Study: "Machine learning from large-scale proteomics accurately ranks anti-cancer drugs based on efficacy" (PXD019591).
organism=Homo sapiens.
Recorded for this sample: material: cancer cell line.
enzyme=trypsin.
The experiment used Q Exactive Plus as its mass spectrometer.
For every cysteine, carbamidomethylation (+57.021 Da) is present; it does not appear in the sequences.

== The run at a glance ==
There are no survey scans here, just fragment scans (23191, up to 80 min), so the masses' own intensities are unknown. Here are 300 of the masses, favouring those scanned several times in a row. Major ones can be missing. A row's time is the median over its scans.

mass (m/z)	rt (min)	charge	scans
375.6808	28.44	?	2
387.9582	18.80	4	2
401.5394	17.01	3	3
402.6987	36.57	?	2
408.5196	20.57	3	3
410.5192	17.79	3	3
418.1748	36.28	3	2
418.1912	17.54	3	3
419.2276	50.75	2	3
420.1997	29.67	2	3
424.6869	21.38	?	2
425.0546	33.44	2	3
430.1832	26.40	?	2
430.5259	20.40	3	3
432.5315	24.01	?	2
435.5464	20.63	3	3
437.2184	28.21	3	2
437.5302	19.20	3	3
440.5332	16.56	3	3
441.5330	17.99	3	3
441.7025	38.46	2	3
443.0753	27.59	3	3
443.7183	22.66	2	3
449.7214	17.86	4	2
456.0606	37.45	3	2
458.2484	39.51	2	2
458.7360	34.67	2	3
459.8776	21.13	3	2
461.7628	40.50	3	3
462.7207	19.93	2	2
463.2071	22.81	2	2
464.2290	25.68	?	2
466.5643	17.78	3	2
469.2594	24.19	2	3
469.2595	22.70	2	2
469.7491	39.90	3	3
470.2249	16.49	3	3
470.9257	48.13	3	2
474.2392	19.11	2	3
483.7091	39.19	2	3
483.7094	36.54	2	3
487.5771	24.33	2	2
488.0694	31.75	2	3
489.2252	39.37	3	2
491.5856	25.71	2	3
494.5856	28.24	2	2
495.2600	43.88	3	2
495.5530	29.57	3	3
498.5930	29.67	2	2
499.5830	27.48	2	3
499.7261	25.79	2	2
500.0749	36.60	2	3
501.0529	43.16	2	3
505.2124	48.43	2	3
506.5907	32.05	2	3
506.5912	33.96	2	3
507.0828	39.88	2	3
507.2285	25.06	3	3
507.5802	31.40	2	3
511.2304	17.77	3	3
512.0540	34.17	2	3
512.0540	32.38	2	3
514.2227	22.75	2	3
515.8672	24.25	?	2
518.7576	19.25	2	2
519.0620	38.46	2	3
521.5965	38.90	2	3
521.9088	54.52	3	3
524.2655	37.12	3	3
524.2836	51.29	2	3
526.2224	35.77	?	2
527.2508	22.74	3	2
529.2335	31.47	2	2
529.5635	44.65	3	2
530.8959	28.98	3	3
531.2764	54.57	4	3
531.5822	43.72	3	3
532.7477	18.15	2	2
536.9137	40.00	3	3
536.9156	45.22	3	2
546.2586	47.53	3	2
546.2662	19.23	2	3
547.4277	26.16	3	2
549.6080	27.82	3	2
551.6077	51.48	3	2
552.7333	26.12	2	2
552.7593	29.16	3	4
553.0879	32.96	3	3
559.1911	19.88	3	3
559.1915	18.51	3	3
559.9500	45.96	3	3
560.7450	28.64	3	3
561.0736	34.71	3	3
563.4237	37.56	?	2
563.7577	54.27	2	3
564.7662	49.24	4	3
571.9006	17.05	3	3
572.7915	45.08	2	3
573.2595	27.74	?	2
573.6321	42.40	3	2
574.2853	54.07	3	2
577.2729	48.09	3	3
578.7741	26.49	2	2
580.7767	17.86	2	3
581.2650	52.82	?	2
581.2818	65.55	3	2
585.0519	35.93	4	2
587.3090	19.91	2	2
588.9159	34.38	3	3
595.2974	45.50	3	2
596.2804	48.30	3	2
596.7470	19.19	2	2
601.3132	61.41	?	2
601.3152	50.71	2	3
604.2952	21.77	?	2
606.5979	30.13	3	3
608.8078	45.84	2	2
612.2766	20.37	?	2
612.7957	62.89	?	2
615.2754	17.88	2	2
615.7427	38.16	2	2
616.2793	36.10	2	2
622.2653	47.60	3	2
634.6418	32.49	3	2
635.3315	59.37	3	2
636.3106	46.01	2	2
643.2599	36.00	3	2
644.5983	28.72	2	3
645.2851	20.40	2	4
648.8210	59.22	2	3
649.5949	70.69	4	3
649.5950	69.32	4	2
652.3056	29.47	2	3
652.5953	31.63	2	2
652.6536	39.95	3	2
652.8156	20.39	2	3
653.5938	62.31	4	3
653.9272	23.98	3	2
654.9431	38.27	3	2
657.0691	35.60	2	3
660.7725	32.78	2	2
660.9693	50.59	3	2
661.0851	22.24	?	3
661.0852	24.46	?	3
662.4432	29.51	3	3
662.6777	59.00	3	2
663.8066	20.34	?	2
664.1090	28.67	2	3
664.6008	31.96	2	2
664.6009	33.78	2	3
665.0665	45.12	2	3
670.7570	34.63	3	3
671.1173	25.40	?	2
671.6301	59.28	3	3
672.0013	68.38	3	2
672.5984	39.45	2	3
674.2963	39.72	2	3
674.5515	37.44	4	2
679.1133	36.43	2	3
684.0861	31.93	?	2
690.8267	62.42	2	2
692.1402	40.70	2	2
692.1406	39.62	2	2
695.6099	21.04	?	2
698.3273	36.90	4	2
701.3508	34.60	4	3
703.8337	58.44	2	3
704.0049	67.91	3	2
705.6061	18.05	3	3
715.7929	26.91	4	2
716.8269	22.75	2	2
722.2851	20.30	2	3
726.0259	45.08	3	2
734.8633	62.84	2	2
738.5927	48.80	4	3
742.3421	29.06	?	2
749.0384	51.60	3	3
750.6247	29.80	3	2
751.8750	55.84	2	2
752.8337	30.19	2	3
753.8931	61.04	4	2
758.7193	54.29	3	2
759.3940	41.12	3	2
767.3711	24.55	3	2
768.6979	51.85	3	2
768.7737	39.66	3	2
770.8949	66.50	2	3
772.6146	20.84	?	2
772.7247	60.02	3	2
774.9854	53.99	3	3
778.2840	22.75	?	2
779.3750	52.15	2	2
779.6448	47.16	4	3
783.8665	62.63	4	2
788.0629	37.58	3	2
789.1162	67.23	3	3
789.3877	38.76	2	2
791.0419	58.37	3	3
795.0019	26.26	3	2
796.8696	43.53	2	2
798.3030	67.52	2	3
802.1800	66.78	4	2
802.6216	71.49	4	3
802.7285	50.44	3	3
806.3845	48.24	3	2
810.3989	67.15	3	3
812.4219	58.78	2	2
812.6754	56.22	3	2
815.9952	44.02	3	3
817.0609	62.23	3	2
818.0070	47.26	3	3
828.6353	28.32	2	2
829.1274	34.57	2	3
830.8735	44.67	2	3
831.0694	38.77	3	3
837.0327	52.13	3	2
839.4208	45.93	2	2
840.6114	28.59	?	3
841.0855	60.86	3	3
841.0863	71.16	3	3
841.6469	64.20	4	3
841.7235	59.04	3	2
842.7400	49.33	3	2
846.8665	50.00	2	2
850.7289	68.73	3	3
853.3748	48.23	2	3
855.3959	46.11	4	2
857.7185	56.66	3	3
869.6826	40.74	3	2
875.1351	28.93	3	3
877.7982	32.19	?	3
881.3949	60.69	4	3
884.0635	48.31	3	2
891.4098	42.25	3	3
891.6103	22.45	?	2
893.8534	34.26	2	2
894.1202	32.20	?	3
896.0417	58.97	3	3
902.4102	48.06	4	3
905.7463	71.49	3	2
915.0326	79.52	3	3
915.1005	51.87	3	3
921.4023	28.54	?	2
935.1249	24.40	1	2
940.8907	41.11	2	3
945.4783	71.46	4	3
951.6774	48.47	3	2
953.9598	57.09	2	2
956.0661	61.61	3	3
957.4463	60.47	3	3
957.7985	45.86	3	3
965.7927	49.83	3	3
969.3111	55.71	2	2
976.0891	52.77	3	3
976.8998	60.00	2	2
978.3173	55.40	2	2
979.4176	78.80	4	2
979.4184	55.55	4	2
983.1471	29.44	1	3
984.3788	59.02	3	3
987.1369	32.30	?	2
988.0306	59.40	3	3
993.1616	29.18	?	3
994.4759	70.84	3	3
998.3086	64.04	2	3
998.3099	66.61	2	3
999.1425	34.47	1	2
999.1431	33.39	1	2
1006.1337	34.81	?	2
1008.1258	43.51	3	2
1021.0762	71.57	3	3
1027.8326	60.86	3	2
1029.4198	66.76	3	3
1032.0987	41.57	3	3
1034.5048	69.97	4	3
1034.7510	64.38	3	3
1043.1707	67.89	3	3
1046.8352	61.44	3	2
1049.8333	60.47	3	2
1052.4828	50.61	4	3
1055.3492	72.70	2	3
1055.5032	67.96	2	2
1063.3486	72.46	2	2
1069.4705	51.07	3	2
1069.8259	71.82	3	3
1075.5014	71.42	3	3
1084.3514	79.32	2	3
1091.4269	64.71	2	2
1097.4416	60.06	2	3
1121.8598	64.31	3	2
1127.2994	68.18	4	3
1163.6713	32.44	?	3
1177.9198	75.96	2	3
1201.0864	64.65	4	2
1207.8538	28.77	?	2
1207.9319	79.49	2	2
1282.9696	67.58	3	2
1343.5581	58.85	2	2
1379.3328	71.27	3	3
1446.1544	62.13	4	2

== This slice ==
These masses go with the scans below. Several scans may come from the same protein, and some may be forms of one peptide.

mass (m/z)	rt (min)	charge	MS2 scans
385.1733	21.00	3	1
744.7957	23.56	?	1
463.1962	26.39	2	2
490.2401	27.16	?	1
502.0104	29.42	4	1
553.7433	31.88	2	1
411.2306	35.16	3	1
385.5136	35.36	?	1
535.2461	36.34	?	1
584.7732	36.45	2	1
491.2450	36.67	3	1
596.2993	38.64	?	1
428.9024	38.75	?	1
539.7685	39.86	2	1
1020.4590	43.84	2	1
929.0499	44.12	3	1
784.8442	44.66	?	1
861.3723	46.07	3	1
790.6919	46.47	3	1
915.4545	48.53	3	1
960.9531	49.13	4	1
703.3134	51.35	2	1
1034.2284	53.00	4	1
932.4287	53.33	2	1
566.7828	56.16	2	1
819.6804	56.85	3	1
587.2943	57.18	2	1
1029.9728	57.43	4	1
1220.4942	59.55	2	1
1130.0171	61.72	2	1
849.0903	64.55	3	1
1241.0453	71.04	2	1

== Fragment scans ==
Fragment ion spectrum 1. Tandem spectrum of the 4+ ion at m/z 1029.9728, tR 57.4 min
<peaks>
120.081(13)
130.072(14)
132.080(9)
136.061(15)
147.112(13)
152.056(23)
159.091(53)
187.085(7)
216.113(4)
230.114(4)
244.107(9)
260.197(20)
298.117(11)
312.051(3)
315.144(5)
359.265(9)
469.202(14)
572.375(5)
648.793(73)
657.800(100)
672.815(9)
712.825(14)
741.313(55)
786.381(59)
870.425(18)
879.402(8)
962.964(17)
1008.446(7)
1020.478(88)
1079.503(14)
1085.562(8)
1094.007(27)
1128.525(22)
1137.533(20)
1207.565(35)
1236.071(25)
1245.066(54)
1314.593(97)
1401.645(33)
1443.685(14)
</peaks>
Proposed peptides:
#1 [Gln->pyro-Glu]-QATADRDPAGLQHVQPAGQDFSASGWQPGTEY[Phospho]DNVVLK: 0.80
#2 [Gln->pyro-Glu]-QATADRDPAGLQHVQPAGQDFSASGWQPGT[Phospho]EYDNVVLK: 0.10
These differ only in where the modification sits.
From: Docking protein 2 (DOK2, O60496)
Assigned peaks under the best match: 120.081 imm(F), 147.112 y1, 159.091 imm(W), 216.113 int GW-CO, 244.107 int GW, 260.197 y2, 315.144 int WQ, 359.265 y3, 469.202 int PAGQD, 572.375 y5, 648.793 y11-H2O++, 657.800 y11++, 672.815 b13++, 712.825 y12-H2O++, 741.313 b7, 786.381 b15++, 870.425 b17++, 962.964 b19++, 1020.478 b20++, 1079.503 b11, 1094.007 b21++, 1128.525 b22-H2O++, 1137.533 b22++, 1207.565 b12, 1236.071 b25-H2O++, 1245.066 b25++, 1314.593 y11, 1443.685 b14

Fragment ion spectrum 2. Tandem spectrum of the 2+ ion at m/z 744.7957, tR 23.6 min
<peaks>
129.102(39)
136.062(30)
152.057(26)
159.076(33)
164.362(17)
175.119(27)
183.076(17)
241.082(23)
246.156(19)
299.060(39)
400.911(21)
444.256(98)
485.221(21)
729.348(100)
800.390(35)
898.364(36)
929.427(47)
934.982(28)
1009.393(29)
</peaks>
Proposed peptides:
#1 SASSEEASES[Phospho]PTAR: 0.90
#2 SASSEEAS[Phospho]ESPTAR: 0.05
These differ only in where the modification sits.
From: BCL-6 corepressor-like protein 1 (BCORL1, Q5H9F3)
Assigned peaks under the best match: 159.076 b2, 175.119 y1, 246.156 y2, 444.256 y4, 729.348 y7-H3PO4, 800.390 y8-H3PO4, 898.364 y8, 929.427 y9-H3PO4, 1009.393 y9-H2O

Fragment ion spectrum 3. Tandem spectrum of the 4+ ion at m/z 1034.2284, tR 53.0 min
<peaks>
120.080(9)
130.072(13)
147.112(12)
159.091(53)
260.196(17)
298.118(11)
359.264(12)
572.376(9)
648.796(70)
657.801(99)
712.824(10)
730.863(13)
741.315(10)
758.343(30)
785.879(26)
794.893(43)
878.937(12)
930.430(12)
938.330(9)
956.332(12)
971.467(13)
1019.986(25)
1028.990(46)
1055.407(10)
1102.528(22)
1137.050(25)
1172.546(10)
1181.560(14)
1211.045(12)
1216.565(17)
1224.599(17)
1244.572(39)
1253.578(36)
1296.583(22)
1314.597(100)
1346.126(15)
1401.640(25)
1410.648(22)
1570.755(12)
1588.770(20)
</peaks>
Proposed peptides:
#1 QATADRDPAGLQHVQPAGQDFSASGWQPGTEY[Phospho]DNVVLK: 0.85
#2 something unlisted: 0.15
From: Docking protein 2 (DOK2, O60496)
Assigned peaks: 120.080 imm(F), 147.112 y1, 159.091 imm(W), 260.196 y2, 359.264 y3, 572.376 y5, 648.796 y11-H2O++, 657.801 y11++, 712.824 y12-H2O++, 730.863 b14++, 741.315 b7-NH3, 758.343 b7, 794.893 b15++, 878.937 b17++, 930.430 y7, 1019.986 b20-H2O++, 1028.990 b20++, 1102.528 b21++, 1172.546 b23-H2O++, 1181.560 b23++, 1216.565 y33+++, 1224.599 b12, 1244.572 b25-H2O++, 1253.578 b25++, 1296.583 y11-H2O, 1314.597 y11, 1401.640 b27-H2O++, 1410.648 b27++, 1570.755 b15-H2O, 1588.770 b15

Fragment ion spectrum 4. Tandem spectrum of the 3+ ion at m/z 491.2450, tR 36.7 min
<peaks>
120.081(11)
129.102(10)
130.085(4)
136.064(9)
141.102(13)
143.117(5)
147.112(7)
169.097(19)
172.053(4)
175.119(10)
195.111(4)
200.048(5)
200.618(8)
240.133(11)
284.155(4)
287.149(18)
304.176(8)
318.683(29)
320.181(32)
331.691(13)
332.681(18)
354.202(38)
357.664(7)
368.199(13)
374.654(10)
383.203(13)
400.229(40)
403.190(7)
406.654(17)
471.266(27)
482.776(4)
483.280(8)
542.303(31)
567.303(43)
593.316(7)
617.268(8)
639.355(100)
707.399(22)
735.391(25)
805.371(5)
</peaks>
Proposed peptides:
#1 FRPPS[Phospho]PAPAAPGAR: 0.99
From: Threonylcarbamoyl-AMP synthase (YRDC, Q86U90)
Assigned peaks: 120.081 imm(F), 141.102 int PA-CO, 169.097 int PA, 175.119 y1, 195.111 int PP, 200.618 y4++, 240.133 int APA, 284.155 b5-H3PO4++, 287.149 b2-NH3, 304.176 b2, 320.181 y7++, 332.681 b6-H3PO4++, 368.199 b7-H3PO4++, 383.203 y4-NH3, 400.229 y4, 471.266 y5, 542.303 y6, 567.303 b5-H3PO4, 639.355 y7, 735.391 b7-H3PO4

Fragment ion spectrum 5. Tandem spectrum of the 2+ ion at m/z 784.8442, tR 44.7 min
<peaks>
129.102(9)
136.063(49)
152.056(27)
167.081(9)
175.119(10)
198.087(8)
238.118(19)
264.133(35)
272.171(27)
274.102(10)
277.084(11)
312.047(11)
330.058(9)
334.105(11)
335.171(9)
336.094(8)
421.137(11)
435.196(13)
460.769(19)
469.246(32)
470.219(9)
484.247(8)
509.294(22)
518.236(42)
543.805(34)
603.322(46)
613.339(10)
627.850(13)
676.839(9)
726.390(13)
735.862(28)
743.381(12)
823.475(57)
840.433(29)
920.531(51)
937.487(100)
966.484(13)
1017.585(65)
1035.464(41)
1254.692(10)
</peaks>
Proposed peptides:
#1 LSGEM[Oxidation]PPAS[Phospho]PSFPR: 0.90
From: Lethal(3)malignant brain tumor-like protein 3 (L3MBTL3, Q96JM7)
Assigned peaks: 175.119 y1, 272.171 y2, 274.102 int SGE, 334.105 int GEM[Oxidation], 336.094 int PAS[Phospho], 421.137 int SGEM[Oxidation], 469.246 y9-H3PO4++, 518.236 y9++, 603.322 y5, 743.381 y7-H3PO4, 840.433 y8-H3PO4, 937.487 y9-H3PO4, 1035.464 y9

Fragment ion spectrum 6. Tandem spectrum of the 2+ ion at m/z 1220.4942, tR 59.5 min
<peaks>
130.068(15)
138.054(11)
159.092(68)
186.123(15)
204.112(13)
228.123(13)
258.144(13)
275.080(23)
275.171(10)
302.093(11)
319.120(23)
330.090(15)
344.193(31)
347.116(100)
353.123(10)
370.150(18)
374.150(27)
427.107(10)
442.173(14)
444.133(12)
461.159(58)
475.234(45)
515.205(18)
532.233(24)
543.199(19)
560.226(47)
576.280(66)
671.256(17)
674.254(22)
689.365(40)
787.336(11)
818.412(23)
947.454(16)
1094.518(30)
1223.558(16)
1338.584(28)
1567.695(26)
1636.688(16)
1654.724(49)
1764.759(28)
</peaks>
Proposed peptides:
#1 WCNVQSTQDEFEELTMS[Phospho]QK: 0.99
From: Deoxycytidine kinase (DCK, P27707)
Assigned peaks: 159.092 imm(W), 258.144 y2-NH3, 275.080 int CN, 275.171 y2, 319.120 a2, 344.193 y3-H3PO4, 347.116 b2, 374.150 int CNV, 427.107 int MS[Phospho]Q, 442.173 y3, 444.133 b3-NH3, 461.159 b3, 475.234 y4-H3PO4, 532.233 a4, 543.199 b4-NH3, 560.226 b4, 576.280 y5-H3PO4, 671.256 b5-NH3, 674.254 y5, 689.365 y6-H3PO4, 787.336 y6, 818.412 y7-H3PO4, 947.454 y8-H3PO4, 1094.518 y9-H3PO4, 1223.558 y10-H3PO4, 1338.584 y11-H3PO4, 1567.695 y13-H3PO4, 1654.724 y14-H3PO4

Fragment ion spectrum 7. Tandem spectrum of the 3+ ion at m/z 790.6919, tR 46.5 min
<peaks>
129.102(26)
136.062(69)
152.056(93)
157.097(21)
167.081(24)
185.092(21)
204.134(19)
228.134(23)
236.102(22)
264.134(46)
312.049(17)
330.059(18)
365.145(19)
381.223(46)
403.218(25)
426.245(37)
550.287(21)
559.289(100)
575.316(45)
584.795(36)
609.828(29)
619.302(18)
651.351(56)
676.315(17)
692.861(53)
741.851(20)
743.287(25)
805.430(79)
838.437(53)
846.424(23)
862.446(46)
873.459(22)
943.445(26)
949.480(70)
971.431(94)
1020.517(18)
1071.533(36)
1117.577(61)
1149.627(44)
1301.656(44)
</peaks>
Proposed peptides:
#1 SRSPS[Phospho]PS[Phospho]PLPSPASGPGPGAPGPR: 0.30
#2 SRS[Phospho]PSPS[Phospho]PLPSPASGPGPGAPGPR: 0.20
#3 SRS[Phospho]PS[Phospho]PSPLPSPASGPGPGAPGPR: 0.20
#4 S[Phospho]RS[Phospho]PSPSPLPSPASGPGPGAPGPR: 0.05
#5 something unlisted: 0.25
These differ only in where the modification sits.
From: SH3 and multiple ankyrin repeat domains protein 3 (SHANK3, Q9BYB0), if the peptide is right
Assigned peaks under the best match: 157.097 int SP-CO, 167.081 int SP-H2O, 185.092 int SP, 403.218 y9++, 426.245 y4, 550.287 y13-H2O++, 559.289 y13++, 651.351 y7, 805.430 y9, 862.446 y10, 949.480 y11, 971.431 b9-H3PO4, 1020.517 y12, 1117.577 y13, 1301.656 y15

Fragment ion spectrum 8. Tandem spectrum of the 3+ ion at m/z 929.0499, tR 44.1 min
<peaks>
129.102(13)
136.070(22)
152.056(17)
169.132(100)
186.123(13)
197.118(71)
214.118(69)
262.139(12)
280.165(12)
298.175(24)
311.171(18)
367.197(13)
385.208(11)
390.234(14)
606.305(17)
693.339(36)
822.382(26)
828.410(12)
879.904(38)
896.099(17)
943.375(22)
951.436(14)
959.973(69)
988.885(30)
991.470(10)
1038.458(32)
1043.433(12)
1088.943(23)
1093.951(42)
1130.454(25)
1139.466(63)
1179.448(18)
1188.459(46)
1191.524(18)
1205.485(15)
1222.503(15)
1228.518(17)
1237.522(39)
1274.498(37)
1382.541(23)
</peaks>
Proposed peptides:
#1 VNPVTSLSENYTCS[Phospho]DSEESSEKDK: 0.85
#2 something unlisted: 0.15
From: cGMP-inhibited 3',5'-cyclic phosphodiesterase 3A (PDE3A, Q14432)
Assigned peaks: 129.102 y1-H2O, 186.123 a2, 214.118 b2, 262.139 y2, 280.165 int PVT-H2O, 298.175 int PVT, 311.171 b3, 385.208 int PVTS, 390.234 y3, 606.305 y5, 693.339 y6, 822.382 y7, 988.885 y17-H3PO4++, 1038.458 y9, 1088.943 y19-H3PO4++, 1139.466 y20-H3PO4++, 1179.448 y20-H2O++, 1188.459 y20++, 1222.503 y11-H3PO4, 1237.522 y22-H3PO4++, 1382.541 y12-H3PO4

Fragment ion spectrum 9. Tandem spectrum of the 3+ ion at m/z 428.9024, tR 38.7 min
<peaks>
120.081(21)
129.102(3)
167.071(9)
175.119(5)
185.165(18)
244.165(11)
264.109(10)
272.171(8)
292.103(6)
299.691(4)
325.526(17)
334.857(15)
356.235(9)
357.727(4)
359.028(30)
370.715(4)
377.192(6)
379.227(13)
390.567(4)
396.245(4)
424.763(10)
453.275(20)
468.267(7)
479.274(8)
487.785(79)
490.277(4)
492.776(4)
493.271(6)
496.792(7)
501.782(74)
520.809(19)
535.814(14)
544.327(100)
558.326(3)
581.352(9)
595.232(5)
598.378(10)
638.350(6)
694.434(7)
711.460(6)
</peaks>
Proposed peptides:
#1 VLS[Phospho]GHLLGRPR: 0.99
From: Alkyldihydroxyacetonephosphate synthase, peroxisomal (AGPS, O00116)
Assigned peaks: 175.119 y1, 185.165 a2, 272.171 y2, 299.691 y5++, 356.235 y6++, 396.245 parent-H3PO4+++, 424.763 y7++, 453.275 y8++, 468.267 y4-NH3, 487.785 y9-H3PO4++, 544.327 y10-H3PO4++, 581.352 y5-NH3, 598.378 y5, 694.434 y6-NH3, 711.460 y6

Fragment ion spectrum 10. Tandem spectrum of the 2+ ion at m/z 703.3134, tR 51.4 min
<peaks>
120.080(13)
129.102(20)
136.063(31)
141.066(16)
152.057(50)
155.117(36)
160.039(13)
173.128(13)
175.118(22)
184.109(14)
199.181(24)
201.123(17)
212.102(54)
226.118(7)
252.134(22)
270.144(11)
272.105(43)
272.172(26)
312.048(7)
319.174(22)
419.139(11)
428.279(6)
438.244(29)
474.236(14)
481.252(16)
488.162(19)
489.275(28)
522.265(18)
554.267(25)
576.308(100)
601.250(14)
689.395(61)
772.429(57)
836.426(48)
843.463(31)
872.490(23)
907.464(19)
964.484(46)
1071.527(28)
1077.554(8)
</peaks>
Proposed peptides:
#1 LSS[Phospho]MAM[Oxidation]ISGLSGR: 0.98
From: Myosin light chain kinase, smooth muscle (MYLK, Q15746)
Assigned peaks: 173.128 a2, 175.118 y1, 201.123 b2, 270.144 b3-H3PO4, 319.174 y3, 489.275 y5, 554.267 y11-H3PO4++, 576.308 y6, 689.395 y7, 772.429 y8-CH4SO, 836.426 y8, 843.463 y9-CH4SO, 907.464 y9

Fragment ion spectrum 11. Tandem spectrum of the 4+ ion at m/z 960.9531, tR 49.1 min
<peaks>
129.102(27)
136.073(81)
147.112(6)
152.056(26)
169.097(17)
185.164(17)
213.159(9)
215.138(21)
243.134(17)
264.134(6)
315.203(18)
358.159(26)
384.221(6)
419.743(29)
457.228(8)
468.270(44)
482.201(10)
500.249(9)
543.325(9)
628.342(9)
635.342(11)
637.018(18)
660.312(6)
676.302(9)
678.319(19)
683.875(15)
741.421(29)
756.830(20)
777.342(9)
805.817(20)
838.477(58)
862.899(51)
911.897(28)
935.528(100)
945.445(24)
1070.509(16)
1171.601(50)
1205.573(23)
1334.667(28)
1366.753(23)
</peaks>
Proposed peptides:
#1 LEDVSKPPAYAYPATPSSHPTS[Phospho]PPPAS[Phospho]PPPTPGITR: 0.50
#2 LEDVSKPPAYAYPATPSS[Phospho]HPTSPPPAS[Phospho]PPPTPGITR: 0.15
#3 LEDVSKPPAYAYPATPS[Phospho]SHPTSPPPAS[Phospho]PPPTPGITR: 0.15
#4 something unlisted: 0.20
These differ only in where the modification sits.
From: Trinucleotide repeat-containing gene 18 protein (TNRC18, O15417), if the peptide is right
Assigned peaks under the best match: 169.097 int PA, 215.138 a2, 243.134 b2, 315.203 int VSK, 358.159 b3, 419.743 y8++, 457.228 b4, 468.270 y9++, 500.249 int PPAYA, 543.325 y5, 635.342 y13-H3PO4++, 683.875 y14-H3PO4++, 741.421 y7, 838.477 y8, 935.528 y9, 1070.509 y21-H3PO4++, 1171.601 b11, 1334.667 b12, 1366.753 y14-H3PO4

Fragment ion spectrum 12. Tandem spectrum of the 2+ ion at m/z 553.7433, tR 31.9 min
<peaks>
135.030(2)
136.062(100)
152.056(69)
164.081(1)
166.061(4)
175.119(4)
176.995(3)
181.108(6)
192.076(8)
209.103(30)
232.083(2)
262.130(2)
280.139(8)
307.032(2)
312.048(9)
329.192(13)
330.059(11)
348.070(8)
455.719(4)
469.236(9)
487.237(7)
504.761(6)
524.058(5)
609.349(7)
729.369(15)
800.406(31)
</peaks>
Proposed peptides:
#1 AHASLMS[Phospho]PGR: 0.75
#2 AHAS[Phospho]LMSPGR: 0.25
These differ only in where the modification sits.
From: Protein NPAT (NPAT, Q14207)
Assigned peaks under the best match: 175.119 y1, 181.108 a2, 209.103 b2, 262.130 b3-H2O, 280.139 b3, 329.192 y3, 469.236 y9-H3PO4++, 504.761 parent-H3PO4++, 729.369 y7-H3PO4, 800.406 y8-H3PO4

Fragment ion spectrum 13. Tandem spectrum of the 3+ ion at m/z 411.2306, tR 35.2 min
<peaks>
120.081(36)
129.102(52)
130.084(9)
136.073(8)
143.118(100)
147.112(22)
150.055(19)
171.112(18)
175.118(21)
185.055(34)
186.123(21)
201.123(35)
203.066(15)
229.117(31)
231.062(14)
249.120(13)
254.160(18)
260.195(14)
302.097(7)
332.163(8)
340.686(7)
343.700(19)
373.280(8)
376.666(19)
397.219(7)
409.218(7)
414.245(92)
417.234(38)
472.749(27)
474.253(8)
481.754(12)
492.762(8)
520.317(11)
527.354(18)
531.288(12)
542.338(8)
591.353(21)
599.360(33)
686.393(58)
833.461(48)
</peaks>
Proposed peptides:
#1 GIVEFSGKPAAR: 0.99
From: Non-POU domain-containing octamer-binding protein (NONO, Q15233)
Assigned peaks: 120.081 imm(F), 143.118 a2, 171.112 b2, 175.118 y1, 186.123 int GK, 201.123 int VE-CO, 229.117 int VE, 343.700 y7++, 397.219 y4-NH3, 414.245 y4, 417.234 y8++, 472.749 y9-H2O++, 481.754 y9++, 531.288 y10++, 542.338 y5, 599.360 y6, 686.393 y7, 833.461 y8

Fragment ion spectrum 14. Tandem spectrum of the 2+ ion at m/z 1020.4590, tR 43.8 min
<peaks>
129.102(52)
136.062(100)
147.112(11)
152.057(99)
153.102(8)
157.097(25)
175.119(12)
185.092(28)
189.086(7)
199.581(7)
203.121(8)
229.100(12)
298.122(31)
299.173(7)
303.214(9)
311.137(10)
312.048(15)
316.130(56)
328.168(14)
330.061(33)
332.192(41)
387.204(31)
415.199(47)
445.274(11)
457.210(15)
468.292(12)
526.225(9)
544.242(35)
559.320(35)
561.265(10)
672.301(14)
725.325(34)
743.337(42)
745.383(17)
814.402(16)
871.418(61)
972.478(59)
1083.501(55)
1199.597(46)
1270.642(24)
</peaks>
Proposed peptides:
#1 SPMVEQAVQTGS[Phospho]ADNLNAK: 0.98
From: Protein LSM14 homolog B (LSM14B, Q9BX40)
Assigned peaks: 129.102 y1-H2O, 147.112 y1, 157.097 a2, 185.092 b2, 229.100 int PM, 298.122 b3-H2O, 299.173 int QAV, 316.130 b3, 328.168 int PMV, 332.192 y3, 387.204 a4, 415.199 b4, 445.274 y4, 457.210 int PMVE, 544.242 b5, 559.320 y5, 672.301 b6, 725.325 b7-H2O, 743.337 b7, 745.383 y7, 814.402 y8-H3PO4, 871.418 y9-H3PO4, 972.478 y10-H3PO4, 1199.597 y12-H3PO4, 1270.642 y13-H3PO4

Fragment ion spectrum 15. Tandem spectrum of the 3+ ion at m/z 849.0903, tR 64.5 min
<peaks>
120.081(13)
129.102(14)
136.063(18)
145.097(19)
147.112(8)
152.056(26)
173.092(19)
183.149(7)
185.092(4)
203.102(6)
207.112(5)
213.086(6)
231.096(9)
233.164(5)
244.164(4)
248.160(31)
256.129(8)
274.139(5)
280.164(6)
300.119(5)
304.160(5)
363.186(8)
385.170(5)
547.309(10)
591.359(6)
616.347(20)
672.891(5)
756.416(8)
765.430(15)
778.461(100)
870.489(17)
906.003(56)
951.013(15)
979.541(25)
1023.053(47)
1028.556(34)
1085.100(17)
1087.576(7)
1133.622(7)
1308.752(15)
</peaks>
Proposed peptides:
#1 TATESFAS[Phospho]DPILYRPVAVALDTK: 0.99
From: Pyruvate kinase PKM (PKM, P14618)
Assigned peaks: 120.081 imm(F), 129.102 y1-H2O, 145.097 a2, 147.112 y1, 173.092 b2, 185.092 int DP-CO, 203.102 int TE-CO, 213.086 int DP, 231.096 int TE, 248.160 y2, 256.129 b3-H2O, 274.139 b3, 363.186 y3, 385.170 b4-H2O, 547.309 y5, 778.461 y14++, 870.489 y16-H3PO4++, 906.003 y17-H3PO4++, 979.541 y18-H3PO4++, 1023.053 y19-H3PO4++, 1087.576 y20-H3PO4++

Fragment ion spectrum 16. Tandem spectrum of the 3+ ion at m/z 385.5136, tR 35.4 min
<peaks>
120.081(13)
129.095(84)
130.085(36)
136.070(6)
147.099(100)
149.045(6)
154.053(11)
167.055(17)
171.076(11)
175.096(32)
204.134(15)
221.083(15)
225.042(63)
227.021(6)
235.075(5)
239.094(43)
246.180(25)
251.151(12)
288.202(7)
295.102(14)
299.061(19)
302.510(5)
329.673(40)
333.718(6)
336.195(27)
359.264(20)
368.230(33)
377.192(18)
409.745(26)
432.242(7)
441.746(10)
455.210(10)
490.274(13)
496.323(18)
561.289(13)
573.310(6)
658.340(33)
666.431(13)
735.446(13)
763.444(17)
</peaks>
Proposed peptides:
#1 SSM[Oxidation]S[Phospho]GLHLVK: 0.98
From: Acetyl-CoA carboxylase 1 (ACACA, Q13085)
Assigned peaks: 130.085 y1-NH3, 246.180 y2, 333.718 y6++, 359.264 y3, 368.230 y7-H3PO4++, 441.746 y8-H3PO4++, 496.323 y4, 666.431 y6, 735.446 y7-H3PO4

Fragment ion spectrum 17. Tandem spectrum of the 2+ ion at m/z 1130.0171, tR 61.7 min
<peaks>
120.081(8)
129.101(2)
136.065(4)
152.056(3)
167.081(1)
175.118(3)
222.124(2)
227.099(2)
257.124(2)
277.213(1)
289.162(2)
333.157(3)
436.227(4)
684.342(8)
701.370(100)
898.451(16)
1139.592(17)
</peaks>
Proposed peptides:
#1 FGQAATM[Oxidation]EGIGAIGGT[Phospho]PPAFNR: 0.90
From: Non-POU domain-containing octamer-binding protein (NONO, Q15233)
Assigned peaks: 120.081 imm(F), 175.118 y1, 257.124 int GQA, 289.162 y2, 333.157 b3, 436.227 y3, 684.342 y6-NH3, 701.370 y6, 898.451 y9-H3PO4, 1139.592 y12-H3PO4

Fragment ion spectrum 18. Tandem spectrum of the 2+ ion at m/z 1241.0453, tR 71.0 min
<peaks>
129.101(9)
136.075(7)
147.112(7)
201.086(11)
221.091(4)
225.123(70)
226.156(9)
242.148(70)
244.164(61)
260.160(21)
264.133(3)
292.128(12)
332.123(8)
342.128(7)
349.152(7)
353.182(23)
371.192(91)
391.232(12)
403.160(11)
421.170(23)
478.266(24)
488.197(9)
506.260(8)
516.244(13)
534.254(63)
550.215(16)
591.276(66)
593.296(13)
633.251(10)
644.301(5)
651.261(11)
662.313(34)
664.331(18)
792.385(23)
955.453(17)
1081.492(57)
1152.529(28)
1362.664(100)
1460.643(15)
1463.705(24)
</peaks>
Proposed peptides:
#1 [Acetyl]-SLQYGAEETPLAGS[Phospho]YGAADSFPK: 0.99
From: Ras-related GTP-binding protein C (RRAGC, Q9HB90)
Assigned peaks: 129.101 y1-H2O, 136.075 imm(Y), 147.112 y1, 201.086 int AE, 221.091 int YG, 225.123 b2-H2O, 226.156 y2-H2O, 242.148 int LQ, 244.164 y2, 264.133 int QY-CO, 292.128 int QY, 349.152 int QYG, 353.182 b3-H2O, 371.192 b3, 391.232 y3, 421.170 int YGAE, 478.266 y4, 506.260 a4, 516.244 b4-H2O, 534.254 b4, 591.276 b5, 593.296 y5, 644.301 b6-H2O, 662.313 b6, 664.331 y6, 792.385 y8, 955.453 y9, 1081.492 y11-H3PO4, 1152.529 y12-H3PO4, 1362.664 y14-H3PO4, 1460.643 y14, 1463.705 y15-H3PO4

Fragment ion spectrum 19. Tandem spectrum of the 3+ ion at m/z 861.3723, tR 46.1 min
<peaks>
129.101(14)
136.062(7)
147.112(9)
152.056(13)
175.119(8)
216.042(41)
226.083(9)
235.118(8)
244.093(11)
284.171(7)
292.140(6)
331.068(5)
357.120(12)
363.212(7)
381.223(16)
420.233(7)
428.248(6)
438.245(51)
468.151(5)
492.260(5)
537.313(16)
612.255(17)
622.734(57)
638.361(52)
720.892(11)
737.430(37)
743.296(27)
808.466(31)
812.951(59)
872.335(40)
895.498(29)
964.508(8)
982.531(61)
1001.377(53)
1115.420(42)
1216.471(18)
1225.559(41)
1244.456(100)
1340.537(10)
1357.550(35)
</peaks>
Proposed peptides:
#1 [Gln->pyro-Glu]-QSRPCMEENELY[Phospho]SSAVTVGPHK: 0.95
From: Docking protein 2 (DOK2, O60496)
Assigned peaks: 129.101 y1-H2O, 147.112 y1, 216.042 imm(Y(ph)), 226.083 int EN-H2O, 235.118 int PH, 244.093 int EN, 284.171 y2, 292.140 int GPH, 331.068 int Y[Phospho]S, 357.120 int LY[Phospho], 363.212 y3-H2O, 381.223 y3, 420.233 y4-H2O, 438.245 y4, 537.313 y5, 612.255 b5, 622.734 b10++, 638.361 y6, 737.430 y7, 743.296 b6, 808.466 y8, 872.335 b7, 895.498 y9, 982.531 y10, 1001.377 b8, 1115.420 b9, 1216.471 a10, 1225.559 y11, 1244.456 b10, 1357.550 b11

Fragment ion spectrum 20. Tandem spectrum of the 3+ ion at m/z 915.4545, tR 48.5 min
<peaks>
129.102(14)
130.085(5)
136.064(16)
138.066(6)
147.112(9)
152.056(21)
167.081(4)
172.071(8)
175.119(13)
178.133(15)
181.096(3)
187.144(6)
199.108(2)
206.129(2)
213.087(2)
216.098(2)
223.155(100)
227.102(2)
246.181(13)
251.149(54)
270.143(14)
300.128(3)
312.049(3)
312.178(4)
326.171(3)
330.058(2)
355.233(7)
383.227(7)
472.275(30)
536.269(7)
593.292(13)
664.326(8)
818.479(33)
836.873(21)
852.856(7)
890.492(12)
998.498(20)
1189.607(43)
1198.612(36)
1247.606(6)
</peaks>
Proposed peptides:
#1 HIPTALPVSGTLSSS[Phospho]NPDLLQSHHR: 0.20
#2 HIPTALPVSGTLS[Phospho]SSNPDLLQSHHR: 0.15
#3 HIPTALPVSGTLSS[Phospho]SNPDLLQSHHR: 0.15
#4 HIPTALPVS[Phospho]GTLSSSNPDLLQSHHR: 0.15
#5 something unlisted: 0.35
These differ only in where the modification sits.
From: Rap guanine nucleotide exchange factor 2 (RAPGEF2, Q9Y4G8), if the peptide is right
Assigned peaks under the best match: 175.119 y1, 181.096 int PT-H2O, 199.108 int PT, 213.087 int PD, 216.098 int QS, 223.155 a2, 251.149 b2, 270.143 int PTA, 312.178 y2, 326.171 int PDL, 355.233 int LLQ, 383.227 int IPTA, 536.269 y4, 664.326 y5, 890.492 y7, 1198.612 y10-H2O, 1247.606 y23++

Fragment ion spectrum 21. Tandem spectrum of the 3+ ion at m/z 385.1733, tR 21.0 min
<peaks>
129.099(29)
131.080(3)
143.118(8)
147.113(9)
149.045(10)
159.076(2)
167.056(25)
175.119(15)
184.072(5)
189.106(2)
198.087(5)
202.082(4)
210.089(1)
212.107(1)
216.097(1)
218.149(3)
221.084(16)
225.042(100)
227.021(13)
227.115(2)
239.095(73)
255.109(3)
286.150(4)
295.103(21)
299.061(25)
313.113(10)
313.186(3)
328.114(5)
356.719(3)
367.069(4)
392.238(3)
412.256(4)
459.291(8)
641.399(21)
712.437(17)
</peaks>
Proposed peptides: no peptide assigned

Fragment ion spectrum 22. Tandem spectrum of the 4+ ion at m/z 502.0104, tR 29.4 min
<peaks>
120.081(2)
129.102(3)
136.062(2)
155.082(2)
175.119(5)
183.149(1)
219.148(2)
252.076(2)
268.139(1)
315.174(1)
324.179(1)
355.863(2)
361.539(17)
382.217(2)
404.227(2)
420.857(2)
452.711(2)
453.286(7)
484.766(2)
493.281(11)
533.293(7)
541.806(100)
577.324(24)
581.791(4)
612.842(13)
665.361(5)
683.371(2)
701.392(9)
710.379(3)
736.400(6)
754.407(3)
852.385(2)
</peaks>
Proposed peptides:
#1 KPLTS[Phospho]SSAAPQRPISTQR: 0.35
#2 KPLT[Phospho]SSSAAPQRPISTQR: 0.20
#3 KPLTSS[Phospho]SAAPQRPISTQR: 0.20
#4 KPLTSSS[Phospho]AAPQRPISTQR: 0.10
These differ only in where the modification sits.
From: Microtubule-associated protein RP/EB family member 1 (MAPRE1, Q15691)
Assigned peaks under the best match: 175.119 y1, 361.539 y9+++, 382.217 int PQR, 404.227 y3, 484.766 y8-NH3++, 493.281 y8++, 533.293 y9-NH3++, 541.806 y9++, 577.324 y10++, 612.842 y11++, 683.371 b7-H3PO4, 701.392 y6, 754.407 b8-H3PO4, 852.385 b8

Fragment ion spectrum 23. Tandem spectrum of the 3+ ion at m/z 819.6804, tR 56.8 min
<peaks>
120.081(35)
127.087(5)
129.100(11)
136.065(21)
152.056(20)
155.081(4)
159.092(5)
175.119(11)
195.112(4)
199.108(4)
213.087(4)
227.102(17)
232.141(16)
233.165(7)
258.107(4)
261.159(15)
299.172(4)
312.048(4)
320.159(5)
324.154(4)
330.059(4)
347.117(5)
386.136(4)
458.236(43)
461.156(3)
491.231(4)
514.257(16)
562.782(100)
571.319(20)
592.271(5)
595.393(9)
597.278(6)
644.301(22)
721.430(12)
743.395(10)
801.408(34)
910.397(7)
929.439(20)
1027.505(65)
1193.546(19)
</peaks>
Proposed peptides:
#1 LGADGAGS[Phospho]TES[Phospho]LGGPPETELPEGR: 0.55
#2 LGADGAGST[Phospho]ES[Phospho]LGGPPETELPEGR: 0.25
#3 LGADGAGS[Phospho]T[Phospho]ESLGGPPETELPEGR: 0.05
These differ only in where the modification sits.
From: Coiled-coil domain-containing protein 88B (CCDC88B, A6NC98)
Assigned peaks under the best match: 127.087 int GP-CO, 155.081 int GP, 175.119 y1, 195.112 int PP, 199.108 int PE-CO, 227.102 int PE, 232.141 y2, 324.154 int PPE, 458.236 y4, 514.257 y9++, 562.782 y10++, 571.319 y5, 801.408 y7, 1027.505 y9

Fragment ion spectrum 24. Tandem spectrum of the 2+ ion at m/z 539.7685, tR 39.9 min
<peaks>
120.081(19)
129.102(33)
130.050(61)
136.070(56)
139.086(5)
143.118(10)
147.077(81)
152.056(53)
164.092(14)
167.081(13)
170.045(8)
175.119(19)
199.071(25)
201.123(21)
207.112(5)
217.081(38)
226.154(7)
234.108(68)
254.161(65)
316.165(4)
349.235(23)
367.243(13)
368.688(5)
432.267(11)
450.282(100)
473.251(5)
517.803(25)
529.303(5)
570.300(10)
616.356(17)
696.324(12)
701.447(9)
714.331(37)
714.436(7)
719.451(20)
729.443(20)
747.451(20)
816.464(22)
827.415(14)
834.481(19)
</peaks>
Proposed peptides:
#1 RPLT[Phospho]PSLSQ: 0.99
From: Coiled-coil domain-containing protein 88B (CCDC88B, A6NC98)
Assigned peaks: 130.050 y1-NH3, 147.077 y1, 201.123 int SL, 217.081 y2-NH3, 234.108 y2, 254.161 b2, 349.235 b3-H2O, 367.243 b3, 450.282 b4-H3PO4, 714.331 b6-H2O, 747.451 b7-H3PO4, 827.415 b7-H2O, 834.481 b8-H3PO4

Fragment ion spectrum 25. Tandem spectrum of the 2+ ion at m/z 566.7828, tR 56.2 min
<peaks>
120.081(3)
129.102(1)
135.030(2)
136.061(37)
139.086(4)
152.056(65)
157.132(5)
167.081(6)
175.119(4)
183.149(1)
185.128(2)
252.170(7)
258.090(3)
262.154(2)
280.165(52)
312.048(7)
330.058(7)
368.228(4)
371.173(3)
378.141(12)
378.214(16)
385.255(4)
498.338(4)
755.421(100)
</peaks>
Proposed peptides:
#1 S[Phospho]PIPCLPLR: 0.99
From: Lethal(3)malignant brain tumor-like protein 3 (L3MBTL3, Q96JM7)
Assigned peaks: 167.081 b2-H3PO4, 175.119 y1, 258.090 int PC, 280.165 b3-H3PO4, 368.228 y3-NH3, 371.173 int IPC, 378.141 b3, 378.214 y6++, 385.255 y3, 498.338 y4, 755.421 y6

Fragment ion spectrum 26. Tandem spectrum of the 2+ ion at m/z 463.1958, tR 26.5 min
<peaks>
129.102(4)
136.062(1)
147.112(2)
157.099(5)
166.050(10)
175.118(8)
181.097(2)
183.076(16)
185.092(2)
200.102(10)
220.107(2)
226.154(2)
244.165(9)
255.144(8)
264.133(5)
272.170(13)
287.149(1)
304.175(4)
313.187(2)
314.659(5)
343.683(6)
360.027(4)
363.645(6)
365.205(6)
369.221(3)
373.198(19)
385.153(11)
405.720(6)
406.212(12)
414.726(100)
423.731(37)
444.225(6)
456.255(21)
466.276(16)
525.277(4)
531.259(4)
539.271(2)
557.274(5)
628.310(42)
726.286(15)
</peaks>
Proposed peptides:
#1 AQPSMS[Phospho]PK: 0.85
#2 AQPS[Phospho]MSPK: 0.10
These differ only in where the modification sits.
From: Cytoplasmic 60S subunit biogenesis factor ZNF622 (ZNF622, Q969S3)
Assigned peaks under the best match: 129.102 y1-H2O, 147.112 y1, 183.076 b2-NH3, 200.102 b2, 226.154 y2-H2O, 244.165 y2, 313.187 y3-H3PO4, 314.659 y6-H3PO4++, 363.645 y6++, 444.225 y4-H3PO4, 531.259 y5-H3PO4, 628.310 y6-H3PO4, 726.286 y6

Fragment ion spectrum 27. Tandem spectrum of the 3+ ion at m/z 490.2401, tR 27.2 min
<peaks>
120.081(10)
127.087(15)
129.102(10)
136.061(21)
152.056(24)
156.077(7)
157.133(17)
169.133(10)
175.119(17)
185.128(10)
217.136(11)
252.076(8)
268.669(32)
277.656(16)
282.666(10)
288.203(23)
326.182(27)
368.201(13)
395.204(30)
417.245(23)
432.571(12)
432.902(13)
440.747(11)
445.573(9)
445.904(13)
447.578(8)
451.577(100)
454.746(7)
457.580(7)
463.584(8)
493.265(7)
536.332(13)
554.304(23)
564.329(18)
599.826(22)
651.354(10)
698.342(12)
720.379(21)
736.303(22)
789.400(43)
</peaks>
Proposed peptides:
#1 GPGRPVS[Phospho]SPHELR: 0.50
#2 GPGRPVSS[Phospho]PHELR: 0.50
These differ only in where the modification sits.
From: Protein SPT2 homolog (SPTY2D1, Q68D10)
Assigned peaks under the best match: 127.087 a2, 175.119 y1, 277.656 y4++, 282.666 b6++, 288.203 y2, 326.182 y5++, 368.201 b4, 417.245 y3, 457.580 parent-H3PO4+++, 536.332 a6, 554.304 y4, 564.329 b6, 651.354 y5, 720.379 b8-H3PO4

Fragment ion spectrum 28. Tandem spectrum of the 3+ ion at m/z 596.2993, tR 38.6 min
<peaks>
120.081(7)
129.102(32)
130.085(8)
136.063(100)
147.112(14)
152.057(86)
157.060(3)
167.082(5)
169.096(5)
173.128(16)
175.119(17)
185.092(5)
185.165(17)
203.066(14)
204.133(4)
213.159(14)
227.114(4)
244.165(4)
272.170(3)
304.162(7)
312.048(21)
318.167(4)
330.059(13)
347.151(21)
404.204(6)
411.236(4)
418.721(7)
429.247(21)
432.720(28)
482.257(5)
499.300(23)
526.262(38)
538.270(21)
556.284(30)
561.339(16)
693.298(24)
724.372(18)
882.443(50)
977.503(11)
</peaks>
Proposed peptides:
#1 RGAPSSPATGVLPS[Phospho]PQGK: 0.90
From: Nucleoporin NUP188 (NUP188, Q5SRE5)
Assigned peaks: 129.102 y1-H2O, 130.085 y1-NH3, 147.112 y1, 204.133 y2, 318.167 b7-H2O++, 347.151 y6++, 404.204 b9-H2O++, 411.236 y4-H2O, 429.247 y4, 432.720 b10-H2O++, 482.257 b11-H2O++, 538.270 b6-H2O, 556.284 b6, 693.298 y6, 724.372 b8, 882.443 b10

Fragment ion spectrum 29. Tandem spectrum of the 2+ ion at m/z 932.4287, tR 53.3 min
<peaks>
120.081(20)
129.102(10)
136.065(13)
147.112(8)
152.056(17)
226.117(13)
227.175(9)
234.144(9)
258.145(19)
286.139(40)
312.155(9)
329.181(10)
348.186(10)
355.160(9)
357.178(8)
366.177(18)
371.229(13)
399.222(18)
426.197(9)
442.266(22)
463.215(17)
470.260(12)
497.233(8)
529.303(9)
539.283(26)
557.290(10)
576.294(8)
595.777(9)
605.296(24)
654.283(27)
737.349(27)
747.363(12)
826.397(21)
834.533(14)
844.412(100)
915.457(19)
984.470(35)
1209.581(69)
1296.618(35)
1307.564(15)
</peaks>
Proposed peptides:
#1 NGILASPQS[Phospho]APGNLDNSK as its M+1 isotope: 0.90
From: Isoform 3 of Sodium bicarbonate cotransporter 3 (SLC4A7, Q9Y6M7-3) (or a close relative)
Assigned peaks: 129.102 y1-H2O, 147.112 y1, 226.117 int PQ, 227.175 int IL, 234.144 y2, 348.186 y3, 463.215 y4, 497.233 int PGNLD, 539.283 b6-NH3, 576.294 y5, 605.296 y12-H3PO4++, 654.283 y12++, 747.363 y7, 826.397 y8-H2O, 844.412 y8, 915.457 y9, 984.470 y10-H3PO4, 1209.581 y12-H3PO4, 1296.618 y13-H3PO4, 1307.564 y12

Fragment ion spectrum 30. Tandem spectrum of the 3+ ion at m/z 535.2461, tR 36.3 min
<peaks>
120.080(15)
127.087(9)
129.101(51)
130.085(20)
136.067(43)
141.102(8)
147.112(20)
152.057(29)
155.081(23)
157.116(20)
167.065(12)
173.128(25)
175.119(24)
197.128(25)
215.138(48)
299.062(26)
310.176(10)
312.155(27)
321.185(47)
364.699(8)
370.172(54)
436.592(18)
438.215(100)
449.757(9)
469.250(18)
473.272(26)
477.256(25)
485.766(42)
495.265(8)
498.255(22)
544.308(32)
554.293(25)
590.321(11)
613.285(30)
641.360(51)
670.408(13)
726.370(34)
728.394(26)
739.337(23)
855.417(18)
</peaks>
Proposed peptides:
#1 SKT[Phospho]PTGPELDTSYK: 0.55
#2 S[Phospho]KTPTGPELDTSYK: 0.30
#3 SKTPT[Phospho]GPELDTSYK: 0.10
These differ only in where the modification sits.
From: Nesprin-1 (SYNE1, Q8NF91)
Assigned peaks under the best match: 129.101 y1-H2O, 130.085 y1-NH3, 147.112 y1, 310.176 y2, 498.255 y4, 554.293 b6-H3PO4, 613.285 y5, 726.370 y6, 855.417 y7

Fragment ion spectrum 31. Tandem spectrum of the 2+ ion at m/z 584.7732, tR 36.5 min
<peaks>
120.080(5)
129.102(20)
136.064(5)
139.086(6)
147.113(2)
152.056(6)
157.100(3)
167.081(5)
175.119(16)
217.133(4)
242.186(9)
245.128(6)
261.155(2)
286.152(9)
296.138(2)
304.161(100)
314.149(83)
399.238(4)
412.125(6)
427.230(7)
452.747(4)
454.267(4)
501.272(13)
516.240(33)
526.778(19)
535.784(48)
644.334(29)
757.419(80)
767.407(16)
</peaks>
Proposed peptides:
#1 S[Phospho]PFLKPDER: 0.99
From: Splicing factor, arginine/serine-rich 19 (SCAF1, Q9H7N4)
Assigned peaks: 120.080 imm(F), 167.081 b2-H3PO4, 175.119 y1, 217.133 int PF-CO, 242.186 int LK, 245.128 int PF, 286.152 y2-H2O, 304.161 y2, 314.149 b3-H3PO4, 412.125 b3, 427.230 b4-H3PO4, 452.747 y7++, 454.267 int LKPD, 501.272 y8++, 516.240 y4, 535.784 parent-H3PO4++, 644.334 y5, 757.419 y6, 767.407 b7-H3PO4

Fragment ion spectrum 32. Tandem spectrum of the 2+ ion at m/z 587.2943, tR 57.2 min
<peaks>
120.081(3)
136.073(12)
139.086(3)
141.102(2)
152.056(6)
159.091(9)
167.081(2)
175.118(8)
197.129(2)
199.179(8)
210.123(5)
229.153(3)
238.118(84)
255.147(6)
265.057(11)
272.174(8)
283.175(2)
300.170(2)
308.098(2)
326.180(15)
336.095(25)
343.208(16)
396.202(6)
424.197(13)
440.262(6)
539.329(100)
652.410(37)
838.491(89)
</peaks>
Proposed peptides:
#1 S[Phospho]PAWIPVPAR: 0.99
From: SH3 and multiple ankyrin repeat domains protein 3 (SHANK3, Q9BYB0)
Assigned peaks: 159.091 imm(W), 167.081 b2-H3PO4, 175.118 y1, 197.129 int PV, 238.118 b3-H3PO4, 265.057 b2, 272.174 int WI-CO, 300.170 int WI, 308.098 a3, 326.180 y3-NH3, 336.095 b3, 343.208 y3, 424.197 b4-H3PO4, 539.329 y5, 652.410 y6, 838.491 y7

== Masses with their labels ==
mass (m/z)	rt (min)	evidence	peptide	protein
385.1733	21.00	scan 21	unassigned	-
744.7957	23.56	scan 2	SASSEEASES[Phospho]PTAR (site uncertain)	BCORL1
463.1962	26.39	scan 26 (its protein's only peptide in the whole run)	AQPSMS[Phospho]PK (site uncertain)	ZNF622 (rests on one peptide)
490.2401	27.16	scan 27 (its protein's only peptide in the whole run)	GPGRPVS[Phospho]SPHELR (site uncertain)	SPTY2D1 (rests on one peptide)
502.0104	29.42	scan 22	KPLTS[Phospho]SSAAPQRPISTQR (site uncertain)	MAPRE1
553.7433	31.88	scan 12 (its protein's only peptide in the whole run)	AHASLMS[Phospho]PGR (site uncertain)	NPAT (rests on one peptide)
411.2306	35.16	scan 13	GIVEFSGKPAAR	NONO
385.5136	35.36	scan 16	SSM[Oxidation]S[Phospho]GLHLVK	ACACA
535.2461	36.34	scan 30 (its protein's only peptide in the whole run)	SKT[Phospho]PTGPELDTSYK (site uncertain)	SYNE1 (rests on one peptide)
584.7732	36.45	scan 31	S[Phospho]PFLKPDER	SCAF1
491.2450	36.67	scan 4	FRPPS[Phospho]PAPAAPGAR	YRDC
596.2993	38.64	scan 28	RGAPSSPATGVLPS[Phospho]PQGK	NUP188
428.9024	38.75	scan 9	VLS[Phospho]GHLLGRPR	AGPS
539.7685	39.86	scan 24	RPLT[Phospho]PSLSQ	CCDC88B
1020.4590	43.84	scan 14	SPMVEQAVQTGS[Phospho]ADNLNAK	LSM14B
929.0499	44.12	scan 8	VNPVTSLSENYTCS[Phospho]DSEESSEKDK	PDE3A
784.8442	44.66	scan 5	LSGEM[Oxidation]PPAS[Phospho]PSFPR	L3MBTL3
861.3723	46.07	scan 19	[Gln->pyro-Glu]-QSRPCMEENELY[Phospho]SSAVTVGPHK	DOK2
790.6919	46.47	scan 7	SRSPS[Phospho]PS[Phospho]PLPSPASGPGPGAPGPR (only a guess)	SHANK3, if the peptide is right
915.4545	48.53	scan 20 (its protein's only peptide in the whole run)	HIPTALPVSGTLSSS[Phospho]NPDLLQSHHR (only a guess)	RAPGEF2, if the peptide is right (rests on one peptide)
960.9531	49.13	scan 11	LEDVSKPPAYAYPATPSSHPTS[Phospho]PPPAS[Phospho]PPPTPGITR (only a guess)	TNRC18, if the peptide is right
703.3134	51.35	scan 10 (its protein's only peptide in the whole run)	LSS[Phospho]MAM[Oxidation]ISGLSGR	MYLK (rests on one peptide)
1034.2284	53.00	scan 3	QATADRDPAGLQHVQPAGQDFSASGWQPGTEY[Phospho]DNVVLK	DOK2
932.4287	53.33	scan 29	NGILASPQS[Phospho]APGNLDNSK as its M+1 isotope	SLC4A7 (or a close relative)
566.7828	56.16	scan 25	S[Phospho]PIPCLPLR	L3MBTL3
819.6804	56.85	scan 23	LGADGAGS[Phospho]TES[Phospho]LGGPPETELPEGR (site uncertain)	CCDC88B
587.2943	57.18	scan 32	S[Phospho]PAWIPVPAR	SHANK3
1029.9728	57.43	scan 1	[Gln->pyro-Glu]-QATADRDPAGLQHVQPAGQDFSASGWQPGTEY[Phospho]DNVVLK (site uncertain)	DOK2
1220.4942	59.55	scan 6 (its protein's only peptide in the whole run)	WCNVQSTQDEFEELTMS[Phospho]QK	DCK (rests on one peptide)
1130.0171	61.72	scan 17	FGQAATM[Oxidation]EGIGAIGGT[Phospho]PPAFNR	NONO
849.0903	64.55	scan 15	TATESFAS[Phospho]DPILYRPVAVALDTK	PKM
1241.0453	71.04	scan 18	[Acetyl]-SLQYGAEETPLAGS[Phospho]YGAADSFPK	RRAGC

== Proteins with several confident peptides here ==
- Scans 1, 3 and 19: 2 peptides of Docking protein 2 (DOK2, O60496). These scans cover residues 128-149 and 371-408 of its 412 residues.
- Scans 5 and 25: 2 peptides of Lethal(3)malignant brain tumor-like protein 3 (L3MBTL3, Q96JM7). These scans cover residues 600-613 and 678-686 of its 780 residues.
- Scans 13 and 17: 2 peptides of Non-POU domain-containing octamer-binding protein (NONO, Q15233). These scans cover residues 191-202 and 435-456 of its 471 residues.
- Scans 23 and 24: 2 peptides of Coiled-coil domain-containing protein 88B (CCDC88B, A6NC98). These scans cover residues 1338-1361 and 1468-1476 of its 1476 residues.